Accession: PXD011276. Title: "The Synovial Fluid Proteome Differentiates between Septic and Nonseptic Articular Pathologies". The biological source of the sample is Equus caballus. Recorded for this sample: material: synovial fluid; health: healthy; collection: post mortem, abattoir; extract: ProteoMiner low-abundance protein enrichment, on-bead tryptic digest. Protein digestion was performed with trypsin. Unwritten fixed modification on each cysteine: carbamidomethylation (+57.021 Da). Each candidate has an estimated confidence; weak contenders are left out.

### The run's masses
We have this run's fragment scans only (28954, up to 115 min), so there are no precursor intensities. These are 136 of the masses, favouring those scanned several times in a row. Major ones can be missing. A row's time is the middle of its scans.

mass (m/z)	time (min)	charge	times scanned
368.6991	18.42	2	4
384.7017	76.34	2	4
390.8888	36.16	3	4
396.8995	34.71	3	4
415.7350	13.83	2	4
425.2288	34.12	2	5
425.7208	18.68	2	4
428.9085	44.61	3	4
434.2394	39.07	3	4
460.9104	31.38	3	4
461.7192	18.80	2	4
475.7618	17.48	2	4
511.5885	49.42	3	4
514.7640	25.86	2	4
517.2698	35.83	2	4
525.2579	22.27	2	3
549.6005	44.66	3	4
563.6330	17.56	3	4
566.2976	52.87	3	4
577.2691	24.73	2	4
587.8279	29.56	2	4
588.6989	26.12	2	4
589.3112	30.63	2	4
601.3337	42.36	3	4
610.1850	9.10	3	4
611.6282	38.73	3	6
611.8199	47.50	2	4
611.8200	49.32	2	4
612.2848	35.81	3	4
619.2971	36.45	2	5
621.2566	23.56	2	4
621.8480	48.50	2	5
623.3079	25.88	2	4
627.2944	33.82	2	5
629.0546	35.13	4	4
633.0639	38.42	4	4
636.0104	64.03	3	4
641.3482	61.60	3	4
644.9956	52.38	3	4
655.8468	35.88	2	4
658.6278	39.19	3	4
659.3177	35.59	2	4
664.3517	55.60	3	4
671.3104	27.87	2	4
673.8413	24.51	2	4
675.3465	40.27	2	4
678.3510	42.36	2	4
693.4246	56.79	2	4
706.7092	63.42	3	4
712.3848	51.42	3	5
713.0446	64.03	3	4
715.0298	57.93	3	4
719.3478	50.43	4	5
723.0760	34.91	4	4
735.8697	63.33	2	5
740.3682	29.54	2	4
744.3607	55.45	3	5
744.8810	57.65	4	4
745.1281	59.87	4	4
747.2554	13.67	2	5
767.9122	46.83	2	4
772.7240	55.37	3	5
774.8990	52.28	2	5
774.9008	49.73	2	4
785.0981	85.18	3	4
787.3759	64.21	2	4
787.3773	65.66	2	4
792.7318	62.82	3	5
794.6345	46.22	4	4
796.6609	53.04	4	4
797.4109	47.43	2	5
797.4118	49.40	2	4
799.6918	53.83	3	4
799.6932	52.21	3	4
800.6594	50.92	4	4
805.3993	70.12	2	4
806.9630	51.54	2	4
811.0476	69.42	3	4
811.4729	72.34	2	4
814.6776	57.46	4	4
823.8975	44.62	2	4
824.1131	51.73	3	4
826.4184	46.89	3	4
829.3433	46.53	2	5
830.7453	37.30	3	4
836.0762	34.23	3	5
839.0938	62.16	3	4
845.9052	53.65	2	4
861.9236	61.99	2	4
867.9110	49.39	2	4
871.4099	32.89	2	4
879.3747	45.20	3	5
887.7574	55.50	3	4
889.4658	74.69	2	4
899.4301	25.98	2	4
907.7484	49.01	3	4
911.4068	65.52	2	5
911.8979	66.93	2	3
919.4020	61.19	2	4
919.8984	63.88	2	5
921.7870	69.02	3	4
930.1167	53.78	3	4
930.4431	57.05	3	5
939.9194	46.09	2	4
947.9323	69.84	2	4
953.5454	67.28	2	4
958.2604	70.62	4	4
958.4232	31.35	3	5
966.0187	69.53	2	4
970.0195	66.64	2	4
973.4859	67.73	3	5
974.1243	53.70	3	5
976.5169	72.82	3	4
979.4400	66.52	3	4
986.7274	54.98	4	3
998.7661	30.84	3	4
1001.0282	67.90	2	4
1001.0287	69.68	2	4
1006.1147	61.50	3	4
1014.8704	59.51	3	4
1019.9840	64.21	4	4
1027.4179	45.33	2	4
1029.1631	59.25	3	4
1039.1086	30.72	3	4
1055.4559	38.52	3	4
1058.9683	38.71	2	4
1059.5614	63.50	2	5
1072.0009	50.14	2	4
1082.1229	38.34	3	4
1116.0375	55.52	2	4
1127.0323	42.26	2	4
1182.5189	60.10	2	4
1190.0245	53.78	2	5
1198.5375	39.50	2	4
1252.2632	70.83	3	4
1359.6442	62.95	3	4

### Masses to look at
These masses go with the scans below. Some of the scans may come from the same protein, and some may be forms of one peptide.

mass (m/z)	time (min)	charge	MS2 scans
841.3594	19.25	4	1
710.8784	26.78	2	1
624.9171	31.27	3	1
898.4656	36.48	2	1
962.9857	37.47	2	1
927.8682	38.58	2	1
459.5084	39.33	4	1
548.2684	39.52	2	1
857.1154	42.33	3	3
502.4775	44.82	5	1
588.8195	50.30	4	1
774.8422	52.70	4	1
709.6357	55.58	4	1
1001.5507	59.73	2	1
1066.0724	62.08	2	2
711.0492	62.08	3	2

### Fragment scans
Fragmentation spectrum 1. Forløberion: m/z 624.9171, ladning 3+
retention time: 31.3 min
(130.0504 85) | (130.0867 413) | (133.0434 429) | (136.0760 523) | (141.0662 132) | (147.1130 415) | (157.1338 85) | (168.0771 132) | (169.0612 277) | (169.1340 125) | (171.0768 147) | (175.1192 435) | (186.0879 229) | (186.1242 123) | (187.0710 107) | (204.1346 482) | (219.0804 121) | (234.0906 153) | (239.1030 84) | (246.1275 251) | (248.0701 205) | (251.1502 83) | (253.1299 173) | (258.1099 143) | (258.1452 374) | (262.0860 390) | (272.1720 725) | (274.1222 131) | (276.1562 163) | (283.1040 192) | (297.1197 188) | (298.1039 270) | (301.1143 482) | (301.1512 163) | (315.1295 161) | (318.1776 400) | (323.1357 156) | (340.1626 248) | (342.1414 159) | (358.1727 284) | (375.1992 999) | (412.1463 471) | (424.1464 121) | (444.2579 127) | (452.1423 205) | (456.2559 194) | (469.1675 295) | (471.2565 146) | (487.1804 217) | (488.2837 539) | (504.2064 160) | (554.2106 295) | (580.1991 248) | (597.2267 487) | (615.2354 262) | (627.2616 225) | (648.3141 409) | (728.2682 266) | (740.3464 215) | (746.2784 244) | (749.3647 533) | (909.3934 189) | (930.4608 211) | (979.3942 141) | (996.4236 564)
Suggested sequence: QGEN[+0.9840]GQMMSCTCLGNGK (fair, 70%); else QGENGQ[+0.9840]MMSCTCLGNGK (speculative, 15%)
The site of the modification is ambiguous.
Labelled peaks for the first candidate: y1-NH3 = 130.0867, Imm-C(cam) = 133.0434, y1 = 147.1130, b2-H2O = 168.0771, b2-NH3 = 169.0612, b2 = 186.0879, y2-H2O = 186.1242, int. GE = 187.0710, y2 = 204.1346, int. MS = 219.0804, int. CT-CO = 234.0906, int. CL-CO = 246.1275, int. SC = 248.0701, int. CT = 262.0860, int. CL = 274.1222, b3-H2O = 297.1197, b3-NH3 = 298.1039, int. N[+0.9840]GQ = 301.1143, y3-NH3 = 301.1512, b3 = 315.1295, y3 = 318.1776, y4-NH3 = 358.1727, y4 = 375.1992, b4-H2O = 412.1463, b5-H2O = 469.1675, y5-NH3 = 471.2565, b5 = 487.1804, y5 = 488.2837, b6-H2O = 597.2267, b6 = 615.2354, y6 = 648.3141, b7-H2O = 728.2682, b7 = 746.2784, y7 = 749.3647, y8 = 909.3934, y9-NH3 = 979.3942, y9 = 996.4236

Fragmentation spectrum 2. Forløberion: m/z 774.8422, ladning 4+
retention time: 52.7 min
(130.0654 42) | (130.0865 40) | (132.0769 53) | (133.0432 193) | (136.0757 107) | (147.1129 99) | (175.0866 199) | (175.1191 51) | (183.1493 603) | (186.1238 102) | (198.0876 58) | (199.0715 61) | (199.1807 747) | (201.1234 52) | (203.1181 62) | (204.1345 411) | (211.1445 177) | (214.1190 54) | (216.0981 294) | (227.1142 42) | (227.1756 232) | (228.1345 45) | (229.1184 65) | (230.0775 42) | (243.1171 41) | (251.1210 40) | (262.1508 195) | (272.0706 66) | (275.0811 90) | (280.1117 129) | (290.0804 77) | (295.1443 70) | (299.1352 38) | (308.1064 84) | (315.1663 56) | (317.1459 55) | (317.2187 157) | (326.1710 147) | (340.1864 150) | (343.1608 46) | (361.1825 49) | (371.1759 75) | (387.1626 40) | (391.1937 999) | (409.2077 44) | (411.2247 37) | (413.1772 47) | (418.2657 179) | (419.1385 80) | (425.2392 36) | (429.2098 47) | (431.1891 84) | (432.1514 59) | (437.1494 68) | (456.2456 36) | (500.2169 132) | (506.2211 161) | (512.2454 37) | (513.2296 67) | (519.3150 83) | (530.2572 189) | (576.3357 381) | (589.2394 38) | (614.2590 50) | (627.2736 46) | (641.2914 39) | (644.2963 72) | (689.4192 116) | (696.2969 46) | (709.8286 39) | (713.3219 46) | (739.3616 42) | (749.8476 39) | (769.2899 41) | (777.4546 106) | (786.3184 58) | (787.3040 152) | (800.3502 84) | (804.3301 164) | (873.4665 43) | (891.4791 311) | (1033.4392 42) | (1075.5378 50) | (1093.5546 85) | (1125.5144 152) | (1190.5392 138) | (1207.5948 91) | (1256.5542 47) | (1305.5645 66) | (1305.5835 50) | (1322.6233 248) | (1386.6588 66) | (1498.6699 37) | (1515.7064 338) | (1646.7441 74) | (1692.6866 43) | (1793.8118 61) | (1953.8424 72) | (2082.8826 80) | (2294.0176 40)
Suggested sequence: TNTNVNCPIECFMPLDVQADRDDSRE (firm, 99%)
Labelled peaks: Imm-C(cam) = 133.0432, b2-H2O = 198.0876, b2-NH3 = 199.0715, b2 = 216.0981, b3-H2O = 299.1352, int. TNV = 315.1663, b3 = 317.1459, int. PLD = 326.1710, int. PIE = 340.1864, int. DVQ = 343.1608, int. CPI = 371.1759, int. DRD = 387.1626, y3 = 391.1937, b4-H2O = 413.1772, int. ECF-H2O = 419.1385, int. PLDV = 425.2392, int. NTNV = 429.2098, b4 = 431.1891, int. ECF = 437.1494, int. LDVQ = 456.2456, int. CPIE = 500.2169, y4 = 506.2211, b5-H2O = 512.2454, b5-NH3 = 513.2296, b5 = 530.2572, b6-NH3 = 627.2736, b6 = 644.2963, y12 2+ = 709.8286, y13-NH3 2+ = 749.8476, b7-H2O = 786.3184, b7-NH3 = 787.3040, b7 = 804.3301, y17-NH3 2+ = 1033.4392, y10 = 1190.5392, y11 = 1305.5645, y13-NH3 = 1498.6699, y13 = 1515.7064, y14 = 1646.7441, y15 = 1793.8118, y16 = 1953.8424, y17 = 2082.8826

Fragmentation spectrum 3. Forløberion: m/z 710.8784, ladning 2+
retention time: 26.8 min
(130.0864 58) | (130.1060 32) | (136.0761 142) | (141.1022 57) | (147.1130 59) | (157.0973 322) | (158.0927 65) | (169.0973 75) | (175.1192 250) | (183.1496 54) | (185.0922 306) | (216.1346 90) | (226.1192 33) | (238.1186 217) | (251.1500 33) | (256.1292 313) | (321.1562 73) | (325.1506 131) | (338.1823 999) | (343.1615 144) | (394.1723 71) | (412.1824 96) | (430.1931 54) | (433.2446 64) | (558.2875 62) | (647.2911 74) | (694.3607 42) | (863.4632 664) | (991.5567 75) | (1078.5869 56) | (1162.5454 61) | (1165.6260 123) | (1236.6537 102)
Suggested sequence: SPASSKPISIDYR (firm, 99%)
Labelled peaks: Imm-Y = 136.0761, int. PA-CO = 141.1022, a2 = 157.0973, y1-NH3 = 158.0927, int. PA = 169.0973, y1 = 175.1192, b2 = 185.0922, int. SK = 216.1346, b3-H2O = 238.1186, b3 = 256.1292, y2-NH3 = 321.1562, b4-H2O = 325.1506, y2 = 338.1823, b4 = 343.1615, b5-H2O = 412.1824, b5 = 430.1931, b6 = 558.2875, y7 = 863.4632, y8 = 991.5567, y9 = 1078.5869, y10 = 1165.6260, y11 = 1236.6537

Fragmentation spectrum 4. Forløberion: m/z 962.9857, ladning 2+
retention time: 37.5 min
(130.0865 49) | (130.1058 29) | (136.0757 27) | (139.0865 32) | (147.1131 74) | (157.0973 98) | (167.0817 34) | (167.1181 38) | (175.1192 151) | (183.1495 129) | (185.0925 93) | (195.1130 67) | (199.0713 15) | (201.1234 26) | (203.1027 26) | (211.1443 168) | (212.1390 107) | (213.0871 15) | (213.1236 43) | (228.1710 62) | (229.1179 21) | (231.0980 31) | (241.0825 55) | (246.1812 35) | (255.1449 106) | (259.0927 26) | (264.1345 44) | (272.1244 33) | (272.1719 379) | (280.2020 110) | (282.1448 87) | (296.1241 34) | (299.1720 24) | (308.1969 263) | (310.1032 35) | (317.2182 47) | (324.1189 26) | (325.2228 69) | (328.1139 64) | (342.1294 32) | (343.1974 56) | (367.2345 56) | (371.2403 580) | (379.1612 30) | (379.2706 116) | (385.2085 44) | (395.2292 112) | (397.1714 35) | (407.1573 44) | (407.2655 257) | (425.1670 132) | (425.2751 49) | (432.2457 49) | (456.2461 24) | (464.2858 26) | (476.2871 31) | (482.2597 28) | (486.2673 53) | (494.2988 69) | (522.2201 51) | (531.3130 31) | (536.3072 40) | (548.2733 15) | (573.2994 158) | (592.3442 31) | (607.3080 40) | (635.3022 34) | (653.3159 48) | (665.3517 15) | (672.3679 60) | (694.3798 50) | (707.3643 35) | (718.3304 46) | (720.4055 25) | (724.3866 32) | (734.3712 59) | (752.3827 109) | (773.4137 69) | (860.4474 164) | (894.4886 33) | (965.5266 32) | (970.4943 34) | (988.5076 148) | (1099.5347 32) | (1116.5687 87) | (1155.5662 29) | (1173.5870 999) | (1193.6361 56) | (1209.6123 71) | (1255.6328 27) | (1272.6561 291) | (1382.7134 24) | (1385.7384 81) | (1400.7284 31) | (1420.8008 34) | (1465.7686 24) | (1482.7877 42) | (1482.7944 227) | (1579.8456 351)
Suggested sequence: EESPPLVGQQSTVSDVPR (firm, 99%)
Labelled peaks: int. VG = 157.0973, int. SP-H2O = 167.0817, int. PP-CO = 167.1181, y1 = 175.1192, int. PL-CO = 183.1495, int. SP = 185.0925, int. PP = 195.1130, int. TV = 201.1234, int. PL = 211.1443, a2 = 231.0980, b2-H2O = 241.0825, y2-NH3 = 255.1449, b2 = 259.0927, int. SPP-H2O = 264.1345, y2 = 272.1719, int. SPP = 282.1448, int. PPL = 308.1969, b3-H2O = 328.1139, int. PLVG = 367.2345, y3 = 371.2403, int. SPPL = 395.2292, int. PPLV = 407.2655, b4-H2O = 425.1670, int. PPLVG = 464.2858, y4 = 486.2673, b5-H2O = 522.2201, y5 = 573.2994, int. PPLVGQ = 592.3442, b6-H2O = 635.3022, b6 = 653.3159, y6 = 672.3679, a7 = 724.3866, b7-H2O = 734.3712, b7 = 752.3827, y7 = 773.4137, y8 = 860.4474, y9-H2O = 970.4943, y9 = 988.5076, y10-NH3 = 1099.5347, y10 = 1116.5687, y11-H2O = 1155.5662, y11 = 1173.5870, y12-NH3 = 1255.6328, y12 = 1272.6561, y13 = 1385.7384, y14-NH3 = 1465.7686, y14 = 1482.7944, y15 = 1579.8456

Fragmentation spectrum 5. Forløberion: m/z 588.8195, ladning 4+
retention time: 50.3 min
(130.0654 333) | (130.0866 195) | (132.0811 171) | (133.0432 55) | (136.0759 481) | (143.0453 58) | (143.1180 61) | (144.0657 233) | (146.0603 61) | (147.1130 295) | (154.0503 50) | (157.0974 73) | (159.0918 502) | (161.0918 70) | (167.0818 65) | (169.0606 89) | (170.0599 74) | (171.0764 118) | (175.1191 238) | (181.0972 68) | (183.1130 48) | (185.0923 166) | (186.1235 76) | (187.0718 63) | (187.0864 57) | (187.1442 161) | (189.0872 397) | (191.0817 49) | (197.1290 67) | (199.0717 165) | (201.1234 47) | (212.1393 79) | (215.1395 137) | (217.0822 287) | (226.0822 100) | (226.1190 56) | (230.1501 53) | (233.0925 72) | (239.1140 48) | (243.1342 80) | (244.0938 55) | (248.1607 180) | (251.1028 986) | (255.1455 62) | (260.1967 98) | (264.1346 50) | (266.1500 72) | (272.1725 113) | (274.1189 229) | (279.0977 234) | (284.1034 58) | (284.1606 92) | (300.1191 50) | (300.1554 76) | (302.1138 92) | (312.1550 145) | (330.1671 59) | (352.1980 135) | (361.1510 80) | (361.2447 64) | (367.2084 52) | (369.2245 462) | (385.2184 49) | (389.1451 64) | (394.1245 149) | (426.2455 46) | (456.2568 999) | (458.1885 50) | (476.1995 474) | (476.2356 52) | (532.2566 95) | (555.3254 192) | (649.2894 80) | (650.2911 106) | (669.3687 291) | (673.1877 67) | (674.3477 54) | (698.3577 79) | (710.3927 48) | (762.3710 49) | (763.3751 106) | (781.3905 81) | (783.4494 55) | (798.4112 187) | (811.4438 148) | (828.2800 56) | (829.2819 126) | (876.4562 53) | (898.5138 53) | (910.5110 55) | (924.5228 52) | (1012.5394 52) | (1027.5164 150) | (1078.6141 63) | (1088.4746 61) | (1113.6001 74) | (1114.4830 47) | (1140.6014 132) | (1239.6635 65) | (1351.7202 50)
Suggested sequence: DTLTSRPAQGIVTTLENVSPPR (firm, 99%)
Labelled peaks: y1 = 175.1191, a2 = 189.0872, b2-H2O = 199.0717, b2 = 217.0822, y2-NH3 = 255.1455, int. VSP-H2O = 266.1500, y2 = 272.1725, int. VSP = 284.1606, b3-H2O = 312.1550, b3 = 330.1671, y3-NH3 = 352.1980, y3 = 369.2245, y4 = 456.2568, y5 = 555.3254, y6 = 669.3687, b6 = 674.3477, y7-NH3 = 781.3905, y7 = 798.4112, y9 = 1012.5394, b10 = 1027.5164, y10 = 1113.6001, b11 = 1140.6014, b12 = 1239.6635

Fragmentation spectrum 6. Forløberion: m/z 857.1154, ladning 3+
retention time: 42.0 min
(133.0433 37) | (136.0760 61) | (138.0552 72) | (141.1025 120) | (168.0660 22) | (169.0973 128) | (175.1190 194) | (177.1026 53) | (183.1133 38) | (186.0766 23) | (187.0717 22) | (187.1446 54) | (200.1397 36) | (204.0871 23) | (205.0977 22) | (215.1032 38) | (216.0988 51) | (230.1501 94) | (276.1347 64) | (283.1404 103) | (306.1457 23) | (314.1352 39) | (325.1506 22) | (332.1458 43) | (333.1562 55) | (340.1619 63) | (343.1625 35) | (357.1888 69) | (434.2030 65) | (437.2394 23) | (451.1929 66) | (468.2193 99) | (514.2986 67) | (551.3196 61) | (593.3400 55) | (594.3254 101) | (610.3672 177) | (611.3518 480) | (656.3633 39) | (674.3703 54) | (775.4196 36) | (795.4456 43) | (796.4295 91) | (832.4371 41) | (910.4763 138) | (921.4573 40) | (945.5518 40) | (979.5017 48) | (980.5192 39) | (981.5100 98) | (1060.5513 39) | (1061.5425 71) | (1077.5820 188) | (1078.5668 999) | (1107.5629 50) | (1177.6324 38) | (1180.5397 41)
Suggested sequence: TKTETITGFQVDAVPANGQPPIQ[+0.9840]R (good, 95%)
Labelled peaks: int. PA-CO = 141.1025, int. PA = 169.0973, y1 = 175.1190, int. GF-CO = 177.1026, int. DA = 187.0717, int. GF = 205.0977, int. VD = 215.1032, b2 = 230.1501, int. FQ = 276.1347, int. PAN = 283.1404, int. TGF = 306.1457, int. TET-H2O = 314.1352, int. TET = 332.1458, int. GFQ = 333.1562, int. PANG = 340.1619, int. QVD = 343.1625, int. TGFQ = 434.2030, int. PPIQ[+0.9840] = 437.2394, int. PANGQ = 468.2193, y4 = 514.2986, y5-NH3 = 594.3254, y5 = 611.3518, b6-H2O = 656.3633, b6 = 674.3703, b7 = 775.4196, y7 = 796.4295, b8 = 832.4371, y8 = 910.4763, b9 = 979.5017, y9 = 981.5100, y10-NH3 = 1061.5425, y10 = 1078.5668, b10 = 1107.5629, y11 = 1177.6324

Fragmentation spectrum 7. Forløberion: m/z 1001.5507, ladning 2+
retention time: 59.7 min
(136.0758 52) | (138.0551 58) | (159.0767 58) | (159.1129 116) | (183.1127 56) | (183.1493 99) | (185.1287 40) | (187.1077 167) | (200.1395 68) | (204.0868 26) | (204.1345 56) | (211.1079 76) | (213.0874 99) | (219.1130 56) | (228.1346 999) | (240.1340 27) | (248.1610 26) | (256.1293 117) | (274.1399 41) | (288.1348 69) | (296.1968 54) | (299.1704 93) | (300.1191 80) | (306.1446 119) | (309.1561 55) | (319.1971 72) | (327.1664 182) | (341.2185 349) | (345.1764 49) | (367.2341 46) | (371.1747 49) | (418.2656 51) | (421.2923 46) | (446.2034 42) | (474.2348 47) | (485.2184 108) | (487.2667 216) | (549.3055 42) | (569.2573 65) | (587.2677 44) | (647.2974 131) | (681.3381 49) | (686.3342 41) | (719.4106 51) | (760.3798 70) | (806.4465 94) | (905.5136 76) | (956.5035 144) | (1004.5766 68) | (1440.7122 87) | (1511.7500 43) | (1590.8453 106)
Suggested sequence: INLAPDSTSVVVSGLMVATK (firm, 99%)
Labelled peaks: int. SV-CO = 159.1129, int. LA = 185.1287, int. SV = 187.1077, a2 = 200.1395, b2-NH3 = 211.1079, int. PD = 213.0874, b2 = 228.1346, y2 = 248.1610, int. NLA = 299.1704, int. PDS = 300.1191, y3 = 319.1971, b3 = 341.2185, y4 = 418.2656, y5 = 549.3055, int. PDSTSV = 587.2677, y7 = 719.4106, y8 = 806.4465, y9 = 905.5136, y10 = 1004.5766, y16 = 1590.8453

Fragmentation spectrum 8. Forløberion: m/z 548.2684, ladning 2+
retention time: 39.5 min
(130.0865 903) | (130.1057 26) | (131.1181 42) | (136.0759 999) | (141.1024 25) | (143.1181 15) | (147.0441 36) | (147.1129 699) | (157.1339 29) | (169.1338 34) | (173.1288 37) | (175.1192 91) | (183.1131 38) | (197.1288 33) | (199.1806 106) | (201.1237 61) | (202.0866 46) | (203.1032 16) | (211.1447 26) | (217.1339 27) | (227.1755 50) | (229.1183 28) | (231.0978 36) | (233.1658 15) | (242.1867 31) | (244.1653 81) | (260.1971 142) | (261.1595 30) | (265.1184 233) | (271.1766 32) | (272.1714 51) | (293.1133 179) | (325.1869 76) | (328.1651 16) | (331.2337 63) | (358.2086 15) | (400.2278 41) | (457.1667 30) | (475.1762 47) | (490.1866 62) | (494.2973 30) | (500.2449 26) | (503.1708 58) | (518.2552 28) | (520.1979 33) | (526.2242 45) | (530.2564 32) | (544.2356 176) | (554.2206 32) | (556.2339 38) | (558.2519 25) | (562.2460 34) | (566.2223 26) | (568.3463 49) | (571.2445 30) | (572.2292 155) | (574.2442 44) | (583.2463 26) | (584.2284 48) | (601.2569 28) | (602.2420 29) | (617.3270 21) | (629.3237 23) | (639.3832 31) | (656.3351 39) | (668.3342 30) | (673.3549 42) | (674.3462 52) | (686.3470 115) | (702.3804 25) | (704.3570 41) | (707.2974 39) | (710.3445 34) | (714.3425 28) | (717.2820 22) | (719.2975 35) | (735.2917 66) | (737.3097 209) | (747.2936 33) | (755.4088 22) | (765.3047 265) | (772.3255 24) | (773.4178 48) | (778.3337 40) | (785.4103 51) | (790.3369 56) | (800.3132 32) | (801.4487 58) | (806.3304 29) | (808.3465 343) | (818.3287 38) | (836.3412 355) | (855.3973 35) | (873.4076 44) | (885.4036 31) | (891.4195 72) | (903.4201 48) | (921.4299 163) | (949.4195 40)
Suggested sequence: none found

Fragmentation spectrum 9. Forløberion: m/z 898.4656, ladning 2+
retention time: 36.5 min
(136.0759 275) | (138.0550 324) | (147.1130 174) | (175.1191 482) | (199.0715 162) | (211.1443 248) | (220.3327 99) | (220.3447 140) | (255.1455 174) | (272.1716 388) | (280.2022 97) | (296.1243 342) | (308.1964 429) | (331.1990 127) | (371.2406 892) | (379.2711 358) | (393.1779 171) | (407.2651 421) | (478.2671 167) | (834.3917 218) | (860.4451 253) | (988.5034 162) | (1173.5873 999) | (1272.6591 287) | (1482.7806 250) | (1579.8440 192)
Compared with scan 4, the neutral mass is about 129.04 Da lighter. Recurring here: scan 4's y2, y3, y8, y9, y11, y12, y14 and y15.
Suggested sequence: ESPPLVGQQSTVSDVPR (firm, 99%)
Labelled peaks: y1 = 175.1191, b2-H2O = 199.0715, int. PL = 211.1443, y2-NH3 = 255.1455, y2 = 272.1716, b3-H2O = 296.1243, int. PPL = 308.1964, y3 = 371.2406, b4-H2O = 393.1779, int. PPLV = 407.2651, y8 = 860.4451, y9 = 988.5034, y11 = 1173.5873, y12 = 1272.6591, y14 = 1482.7806, y15 = 1579.8440

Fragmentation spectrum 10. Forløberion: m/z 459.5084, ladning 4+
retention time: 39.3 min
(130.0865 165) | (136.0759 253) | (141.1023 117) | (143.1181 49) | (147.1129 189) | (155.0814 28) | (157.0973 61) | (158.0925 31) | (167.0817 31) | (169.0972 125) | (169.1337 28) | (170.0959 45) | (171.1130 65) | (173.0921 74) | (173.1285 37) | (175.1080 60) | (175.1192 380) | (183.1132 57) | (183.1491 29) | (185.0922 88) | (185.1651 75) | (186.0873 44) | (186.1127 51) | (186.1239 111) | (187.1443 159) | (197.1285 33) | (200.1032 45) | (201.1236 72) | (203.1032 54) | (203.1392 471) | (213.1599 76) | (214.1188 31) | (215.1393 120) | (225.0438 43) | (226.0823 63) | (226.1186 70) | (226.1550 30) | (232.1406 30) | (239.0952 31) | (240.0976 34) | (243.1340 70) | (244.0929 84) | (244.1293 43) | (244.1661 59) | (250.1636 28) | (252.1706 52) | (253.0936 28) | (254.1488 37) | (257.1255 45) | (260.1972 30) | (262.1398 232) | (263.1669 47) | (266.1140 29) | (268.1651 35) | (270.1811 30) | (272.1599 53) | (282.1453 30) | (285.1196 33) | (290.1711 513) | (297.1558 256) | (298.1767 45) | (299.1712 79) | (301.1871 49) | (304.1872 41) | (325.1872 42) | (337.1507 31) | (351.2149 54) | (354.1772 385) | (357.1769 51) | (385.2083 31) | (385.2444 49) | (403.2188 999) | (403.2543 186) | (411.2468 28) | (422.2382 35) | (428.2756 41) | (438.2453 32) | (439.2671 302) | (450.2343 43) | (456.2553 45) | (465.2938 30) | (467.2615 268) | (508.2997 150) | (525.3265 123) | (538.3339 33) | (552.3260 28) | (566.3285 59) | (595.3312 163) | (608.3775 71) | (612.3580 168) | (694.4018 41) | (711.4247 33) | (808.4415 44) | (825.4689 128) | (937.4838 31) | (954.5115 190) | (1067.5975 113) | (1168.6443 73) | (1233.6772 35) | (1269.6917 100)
Suggested sequence: PAQGIVTTLENVSPPRR (firm, 99%)
Labelled peaks: a2 = 141.1023, y1-NH3 = 158.0925, b2 = 169.0972, y1 = 175.1192, int. AQG = 257.1255, y4 2+ = 263.1669, int. GIV = 270.1811, int. SPP = 282.1453, b3 = 297.1558, int. QGI = 299.1712, b4-NH3 = 337.1507, int. PPR = 351.2149, b4 = 354.1772, int. LEN = 357.1769, y3-NH3 = 411.2468, y3 = 428.2756, int. SPPR = 438.2453, a5 = 439.2671, b5-NH3 = 450.2343, b5 = 467.2615, y4-NH3 = 508.2997, y4 = 525.3265, a6 = 538.3339, b6 = 566.3285, y5-NH3 = 595.3312, y5 = 612.3580, y6-NH3 = 694.4018, y6 = 711.4247, y7-NH3 = 808.4415, y7 = 825.4689, y8-NH3 = 937.4838, y8 = 954.5115, y9 = 1067.5975, y10 = 1168.6443, y11 = 1269.6917

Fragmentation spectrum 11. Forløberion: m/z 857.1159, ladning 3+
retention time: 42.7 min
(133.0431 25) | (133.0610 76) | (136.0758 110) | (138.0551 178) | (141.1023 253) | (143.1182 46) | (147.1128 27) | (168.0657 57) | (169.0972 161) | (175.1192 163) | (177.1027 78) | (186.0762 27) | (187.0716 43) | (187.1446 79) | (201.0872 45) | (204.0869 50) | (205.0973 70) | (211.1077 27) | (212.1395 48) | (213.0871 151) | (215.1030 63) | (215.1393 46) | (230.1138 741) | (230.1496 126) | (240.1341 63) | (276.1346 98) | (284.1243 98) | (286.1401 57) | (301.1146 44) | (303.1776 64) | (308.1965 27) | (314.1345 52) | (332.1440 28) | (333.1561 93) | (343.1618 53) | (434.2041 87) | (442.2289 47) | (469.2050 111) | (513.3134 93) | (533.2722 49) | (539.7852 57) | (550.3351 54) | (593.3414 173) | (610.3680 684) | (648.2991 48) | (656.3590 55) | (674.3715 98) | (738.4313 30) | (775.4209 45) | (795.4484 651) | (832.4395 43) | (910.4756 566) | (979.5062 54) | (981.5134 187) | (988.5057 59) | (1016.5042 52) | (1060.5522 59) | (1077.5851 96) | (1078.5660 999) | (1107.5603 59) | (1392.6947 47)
Same precursor as scan 6. A modification may sit on another residue here, which would move the fragments between the two sites. Recurring here: that scan's b7, b8, b9, b10, y1, y8, y9 and y10.
Suggested sequence: TKTETITGFQVDAVPAN[+0.9840]GQPPIQR (firm, 99%)
Labelled peaks: int. PA-CO = 141.1023, int. PA = 169.0972, y1 = 175.1192, int. GF-CO = 177.1027, int. DA = 187.0716, int. TI-CO = 187.1446, int. GF = 205.0973, b2-H2O = 212.1395, int. VD = 215.1030, int. TI = 215.1393, b2 = 230.1496, int. FQ = 276.1346, int. PAN[+0.9840] = 284.1243, int. VDA = 286.1401, int. N[+0.9840]GQ = 301.1146, y2 = 303.1776, int. PPI = 308.1965, int. TET-H2O = 314.1345, int. TET = 332.1440, int. GFQ = 333.1561, int. QVD = 343.1618, int. TGFQ = 434.2041, b4-H2O = 442.2289, int. PAN[+0.9840]GQ = 469.2050, y4 = 513.3134, y10 2+ = 539.7852, y5-NH3 = 593.3414, y5 = 610.3680, b6-H2O = 656.3590, b6 = 674.3715, y6 = 738.4313, b7 = 775.4209, y7 = 795.4484, b8 = 832.4395, y8 = 910.4756, b9 = 979.5062, y9 = 981.5134, y10 = 1078.5660, b10 = 1107.5603, b13 = 1392.6947

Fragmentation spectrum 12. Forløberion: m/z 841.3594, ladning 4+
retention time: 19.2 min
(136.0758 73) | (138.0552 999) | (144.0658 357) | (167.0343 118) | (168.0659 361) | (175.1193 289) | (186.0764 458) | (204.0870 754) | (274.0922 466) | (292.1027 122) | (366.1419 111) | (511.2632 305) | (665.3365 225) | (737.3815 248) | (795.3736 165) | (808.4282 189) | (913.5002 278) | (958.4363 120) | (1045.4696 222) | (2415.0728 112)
Suggested sequence: not identified

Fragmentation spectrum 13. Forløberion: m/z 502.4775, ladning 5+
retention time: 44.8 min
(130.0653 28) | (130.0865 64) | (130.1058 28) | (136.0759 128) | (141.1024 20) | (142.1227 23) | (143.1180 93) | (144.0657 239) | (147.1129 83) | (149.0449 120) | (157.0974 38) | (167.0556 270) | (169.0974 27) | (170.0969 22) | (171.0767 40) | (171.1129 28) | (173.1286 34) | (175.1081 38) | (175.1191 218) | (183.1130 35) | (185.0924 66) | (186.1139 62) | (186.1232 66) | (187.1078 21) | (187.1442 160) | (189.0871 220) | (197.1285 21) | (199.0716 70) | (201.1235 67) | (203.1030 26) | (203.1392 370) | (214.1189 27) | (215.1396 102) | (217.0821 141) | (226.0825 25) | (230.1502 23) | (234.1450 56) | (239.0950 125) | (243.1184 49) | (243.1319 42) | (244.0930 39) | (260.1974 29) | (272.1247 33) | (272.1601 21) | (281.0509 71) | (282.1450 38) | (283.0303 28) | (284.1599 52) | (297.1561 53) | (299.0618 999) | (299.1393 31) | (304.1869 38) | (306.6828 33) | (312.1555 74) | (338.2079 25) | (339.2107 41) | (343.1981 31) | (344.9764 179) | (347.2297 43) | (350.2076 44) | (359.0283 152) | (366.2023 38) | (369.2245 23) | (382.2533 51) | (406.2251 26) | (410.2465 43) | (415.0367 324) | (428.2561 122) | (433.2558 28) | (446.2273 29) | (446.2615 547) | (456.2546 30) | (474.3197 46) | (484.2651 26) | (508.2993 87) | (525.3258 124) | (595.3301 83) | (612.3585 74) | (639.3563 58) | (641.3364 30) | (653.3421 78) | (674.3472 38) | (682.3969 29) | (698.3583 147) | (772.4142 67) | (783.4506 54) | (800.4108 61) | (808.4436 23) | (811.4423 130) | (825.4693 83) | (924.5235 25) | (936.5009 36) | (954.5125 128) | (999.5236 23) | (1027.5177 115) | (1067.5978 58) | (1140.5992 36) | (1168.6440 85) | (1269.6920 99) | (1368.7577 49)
Compared with scan 5, this peptide measures about 156.10 Da heavier. The peaks in common include scan 5's b2, b6, b10, b11 and y1. Moved by the same mass: scan 5's y3 to 525.3258 (y4 here), y4 to 612.3585 (y5 here), y6 to 825.4693 (y7 here), y7 to 954.5125 (y8 here), y9 to 1168.6440 (y10 here).
Suggested sequence: DTLTSRPAQGIVTTLENVSPPRR (firm, 99%)
Labelled peaks: y1 = 175.1191, a2 = 189.0871, b2-H2O = 199.0716, b2 = 217.0821, int. SPP = 282.1450, int. VSP = 284.1599, int. PAQ = 297.1561, y5 2+ = 306.6828, b3-H2O = 312.1555, y4-NH3 = 508.2993, y4 = 525.3258, y5-NH3 = 595.3301, y5 = 612.3585, b6 = 674.3472, y7-NH3 = 808.4436, y7 = 825.4693, y8-H2O = 936.5009, y8 = 954.5125, a10 = 999.5236, b10 = 1027.5177, y9 = 1067.5978, b11 = 1140.5992, y10 = 1168.6440, y11 = 1269.6920, y12 = 1368.7577

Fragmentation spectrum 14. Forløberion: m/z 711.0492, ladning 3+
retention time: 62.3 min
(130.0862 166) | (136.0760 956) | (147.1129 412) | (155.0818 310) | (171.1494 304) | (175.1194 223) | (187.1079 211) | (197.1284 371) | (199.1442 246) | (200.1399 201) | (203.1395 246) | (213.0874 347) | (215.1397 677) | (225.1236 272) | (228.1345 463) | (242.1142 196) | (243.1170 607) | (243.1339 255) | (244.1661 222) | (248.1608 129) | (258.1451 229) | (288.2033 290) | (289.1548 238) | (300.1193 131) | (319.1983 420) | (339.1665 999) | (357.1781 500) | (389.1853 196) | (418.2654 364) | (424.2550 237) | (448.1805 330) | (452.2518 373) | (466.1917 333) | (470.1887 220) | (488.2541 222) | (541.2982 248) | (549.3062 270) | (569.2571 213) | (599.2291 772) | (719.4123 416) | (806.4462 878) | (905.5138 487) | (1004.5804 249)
Against scan 7, the neutral mass is about 129.04 Da heavier. Recurring here: that scan's y2, y3, y4, y5, y7, y8, y9 and y10. Moved by the same mass: that scan's b2 to 357.1781 (b3 here).
Suggested sequence: EINLAPDSTSVVVSGLMVATK (firm, 99%)
Labelled peaks: y1-NH3 = 130.0862, y1 = 147.1129, int. VV-CO = 171.1494, int. SV = 187.1079, int. VV = 199.1442, int. IN-CO = 200.1399, int. PD = 213.0874, a2 = 215.1397, b2-H2O = 225.1236, int. IN = 228.1345, b2 = 243.1339, y2 = 248.1608, int. SGL = 258.1451, int. PDS = 300.1193, y3 = 319.1983, b3-H2O = 339.1665, b3 = 357.1781, int. SGLM = 389.1853, y4 = 418.2654, b4-H2O = 452.2518, b5 = 541.2982, y5 = 549.3062, y7 = 719.4123, y8 = 806.4462, y9 = 905.5138, y10 = 1004.5804

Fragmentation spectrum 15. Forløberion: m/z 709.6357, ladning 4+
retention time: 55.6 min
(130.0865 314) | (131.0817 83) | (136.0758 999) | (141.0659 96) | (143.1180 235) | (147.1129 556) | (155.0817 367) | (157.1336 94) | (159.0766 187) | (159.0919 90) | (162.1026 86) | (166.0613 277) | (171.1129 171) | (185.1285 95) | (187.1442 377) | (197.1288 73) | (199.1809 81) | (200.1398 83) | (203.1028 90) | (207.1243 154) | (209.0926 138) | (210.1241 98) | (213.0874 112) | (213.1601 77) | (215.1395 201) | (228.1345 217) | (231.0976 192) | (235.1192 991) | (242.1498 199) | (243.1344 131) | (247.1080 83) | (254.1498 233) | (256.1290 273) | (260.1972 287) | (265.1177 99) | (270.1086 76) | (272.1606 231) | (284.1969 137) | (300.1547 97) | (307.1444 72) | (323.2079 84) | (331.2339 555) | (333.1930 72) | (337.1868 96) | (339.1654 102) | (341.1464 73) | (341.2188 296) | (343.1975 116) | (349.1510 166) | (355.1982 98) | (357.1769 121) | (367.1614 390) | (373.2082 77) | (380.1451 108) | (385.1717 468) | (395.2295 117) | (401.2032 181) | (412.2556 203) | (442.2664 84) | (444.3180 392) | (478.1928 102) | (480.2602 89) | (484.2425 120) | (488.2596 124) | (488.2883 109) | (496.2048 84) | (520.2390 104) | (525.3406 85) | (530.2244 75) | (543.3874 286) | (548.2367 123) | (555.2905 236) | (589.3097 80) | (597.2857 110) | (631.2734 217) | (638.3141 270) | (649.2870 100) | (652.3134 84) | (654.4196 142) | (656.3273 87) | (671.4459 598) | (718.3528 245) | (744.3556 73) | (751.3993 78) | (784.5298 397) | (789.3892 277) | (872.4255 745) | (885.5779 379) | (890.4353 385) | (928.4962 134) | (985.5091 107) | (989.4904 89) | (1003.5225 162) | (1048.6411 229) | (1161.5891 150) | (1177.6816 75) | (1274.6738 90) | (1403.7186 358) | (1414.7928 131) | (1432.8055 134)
Suggested sequence: PHPGVTEATITGLEPGTEYTIQVIAIK (firm, 99%)
Labelled peaks: y1-NH3 = 130.0865, int. TG-CO = 131.0817, Imm-Y = 136.0758, int. TG-H2O = 141.0659, int. GL-CO = 143.1180, y1 = 147.1129, int. PG = 155.0817, int. IA-CO = 157.1336, int. TG = 159.0766, int. GL = 171.1129, int. IA = 185.1285, int. TI-CO = 187.1442, int. TI-H2O = 197.1288, int. QV-CO = 200.1398, int. TE-CO = 203.1028, a2 = 207.1243, int. TE-H2O = 213.0874, int. VI = 213.1601, int. TI = 215.1395, int. QV = 228.1345, int. TE = 231.0976, b2 = 235.1192, int. IQ = 242.1498, int. LE = 243.1344, int. YT-H2O = 247.1080, int. PGV = 254.1498, int. PGT = 256.1290, y2 = 260.1972, int. YT = 265.1177, int. ITG = 272.1606, int. VIA = 284.1969, int. GLE = 300.1547, y3 = 331.2339, int. IQV = 341.2188, int. TIQ = 343.1975, int. PGVT = 355.1982, int. TITG = 373.2082, int. EPGT = 385.1717, int. VTEA = 401.2032, int. QVIA = 412.2556, int. TIQV = 442.2664, y4 = 444.3180, int. PGVTE = 484.2425, b5 = 488.2596, y5 = 543.3874, int. PGTEY = 548.2367, b6 = 589.3097, int. PGTEYT = 649.2870, y6-NH3 = 654.4196, y6 = 671.4459, b7 = 718.3528, y7 = 784.5298, b8 = 789.3892, b9-H2O = 872.4255, y8 = 885.5779, b9 = 890.4353, b10-H2O = 985.5091, b10 = 1003.5225, y9 = 1048.6411, b12 = 1161.5891, y10 = 1177.6816, b13 = 1274.6738, b14 = 1403.7186, y13-H2O = 1414.7928, y13 = 1432.8055

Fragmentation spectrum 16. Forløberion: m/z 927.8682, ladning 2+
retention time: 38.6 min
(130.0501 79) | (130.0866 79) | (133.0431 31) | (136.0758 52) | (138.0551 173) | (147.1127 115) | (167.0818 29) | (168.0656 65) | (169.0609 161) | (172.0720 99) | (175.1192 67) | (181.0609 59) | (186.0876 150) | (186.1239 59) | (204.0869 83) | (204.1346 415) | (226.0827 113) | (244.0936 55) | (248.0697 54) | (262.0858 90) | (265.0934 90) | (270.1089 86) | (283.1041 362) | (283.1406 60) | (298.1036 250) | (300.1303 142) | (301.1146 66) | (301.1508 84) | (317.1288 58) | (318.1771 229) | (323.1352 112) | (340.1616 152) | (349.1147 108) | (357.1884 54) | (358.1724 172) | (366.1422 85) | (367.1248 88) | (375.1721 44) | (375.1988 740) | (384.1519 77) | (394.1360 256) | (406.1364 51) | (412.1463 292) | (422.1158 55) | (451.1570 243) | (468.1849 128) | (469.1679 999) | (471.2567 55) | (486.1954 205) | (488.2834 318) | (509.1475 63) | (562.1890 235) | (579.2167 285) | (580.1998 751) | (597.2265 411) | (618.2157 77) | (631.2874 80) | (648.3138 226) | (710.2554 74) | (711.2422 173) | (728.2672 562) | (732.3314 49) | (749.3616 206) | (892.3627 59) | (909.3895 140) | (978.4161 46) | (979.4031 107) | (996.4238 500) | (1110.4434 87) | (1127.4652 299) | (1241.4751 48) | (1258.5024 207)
Suggested sequence: [-17.0265]-QGENGQMMSCTCLGNGK (firm, 99%)
Labelled peaks: y1-NH3 = 130.0866, Imm-C(cam) = 133.0431, y1 = 147.1127, b2 = 169.0609, int. NG = 172.0720, int. GQ = 186.0876, y2-H2O = 186.1239, y2 = 204.1346, int. EN-H2O = 226.0827, int. EN = 244.0936, int. SC = 248.0697, int. CT = 262.0858, a3 = 270.1089, int. GEN-H2O = 283.1041, b3 = 298.1036, int. NGQ = 300.1303, int. GEN = 301.1146, y3-NH3 = 301.1508, int. GQM = 317.1288, y3 = 318.1771, y4-H2O = 357.1884, y4-NH3 = 358.1724, int. TCL = 375.1721, y4 = 375.1988, a4 = 384.1519, b4-H2O = 394.1360, b4 = 412.1463, int. CTC = 422.1158, b5-H2O = 451.1570, b5 = 469.1679, y5-NH3 = 471.2567, y5 = 488.2834, int. SCTC = 509.1475, b6-H2O = 579.2167, b6-NH3 = 580.1998, b6 = 597.2265, y6-NH3 = 631.2874, y6 = 648.3138, b7-H2O = 710.2554, b7-NH3 = 711.2422, b7 = 728.2672, y7-NH3 = 732.3314, y7 = 749.3616, y8-NH3 = 892.3627, y8 = 909.3895, y9-H2O = 978.4161, y9-NH3 = 979.4031, y9 = 996.4238, y10-NH3 = 1110.4434, y10 = 1127.4652, y11-NH3 = 1241.4751, y11 = 1258.5024

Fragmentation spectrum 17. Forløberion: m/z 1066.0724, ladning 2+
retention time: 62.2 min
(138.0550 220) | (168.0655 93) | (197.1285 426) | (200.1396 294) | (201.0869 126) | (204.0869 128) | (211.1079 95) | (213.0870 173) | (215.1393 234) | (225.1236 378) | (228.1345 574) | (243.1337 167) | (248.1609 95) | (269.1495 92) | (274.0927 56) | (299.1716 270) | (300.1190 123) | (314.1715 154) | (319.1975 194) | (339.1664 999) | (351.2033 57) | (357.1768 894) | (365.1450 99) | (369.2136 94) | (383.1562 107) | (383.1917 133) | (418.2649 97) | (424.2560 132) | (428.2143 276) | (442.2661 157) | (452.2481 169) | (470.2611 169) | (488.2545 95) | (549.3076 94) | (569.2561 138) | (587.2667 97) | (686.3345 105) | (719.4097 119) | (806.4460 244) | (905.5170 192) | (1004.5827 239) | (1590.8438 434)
The same neutral mass as scan 14, in a different charge state and at about the same time. Recurring here: scan 14's y2, y3, y4, y5, y7, y8, y9 and y10.
Suggested sequence: EINLAPDSTSVVVSGLMVATK (firm, 99%)
Labelled peaks: int. IN-CO = 200.1396, int. PD = 213.0870, a2 = 215.1393, b2-H2O = 225.1236, int. IN = 228.1345, b2 = 243.1337, y2 = 248.1609, int. NLA = 299.1716, int. PDS = 300.1190, y3 = 319.1975, b3-H2O = 339.1664, b3 = 357.1768, y4 = 418.2649, a4 = 442.2661, b4-H2O = 452.2481, b4 = 470.2611, y5 = 549.3076, int. PDSTSV = 587.2667, y7 = 719.4097, y8 = 806.4460, y9 = 905.5170, y10 = 1004.5827, y16 = 1590.8438

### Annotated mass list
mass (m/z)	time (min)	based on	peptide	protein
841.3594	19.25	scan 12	not assigned	-
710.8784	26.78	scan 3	SPASSKPISIDYR	FN1
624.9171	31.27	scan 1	QGEN[+0.9840]GQMMSCTCLGNGK (site uncertain)	FN1
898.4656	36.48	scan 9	ESPPLVGQQSTVSDVPR	FN1
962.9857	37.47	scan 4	EESPPLVGQQSTVSDVPR	FN1
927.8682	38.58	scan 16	[-17.0265]-QGENGQMMSCTCLGNGK	FN1
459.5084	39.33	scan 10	PAQGIVTTLENVSPPRR	FN1
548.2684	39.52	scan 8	not assigned	-
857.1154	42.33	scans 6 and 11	TKTETITGFQVDAVPAN[+0.9840]GQPPIQR	FN1
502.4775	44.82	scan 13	DTLTSRPAQGIVTTLENVSPPRR	FN1
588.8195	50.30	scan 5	DTLTSRPAQGIVTTLENVSPPR	FN1
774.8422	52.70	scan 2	TNTNVNCPIECFMPLDVQADRDDSRE	FN1
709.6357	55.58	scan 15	PHPGVTEATITGLEPGTEYTIQVIAIK	FN1
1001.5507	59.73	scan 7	INLAPDSTSVVVSGLMVATK	FN1
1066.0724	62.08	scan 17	EINLAPDSTSVVVSGLMVATK	FN1
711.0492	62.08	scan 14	EINLAPDSTSVVVSGLMVATK	FN1

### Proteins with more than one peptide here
- Scans 1, 2, 3, 4, 5, 6, 7, 9, 10, 11, 13, 14, 15, 16 and 17: 12 peptides of Fibronectin (FN1, Q28377). These scans cover residues 1526-1543, 1618-1630, 1858-1878, 1888-1910, 1927-1950, 2042-2068, 2358-2374 and 2452-2477 of its 2477 residues.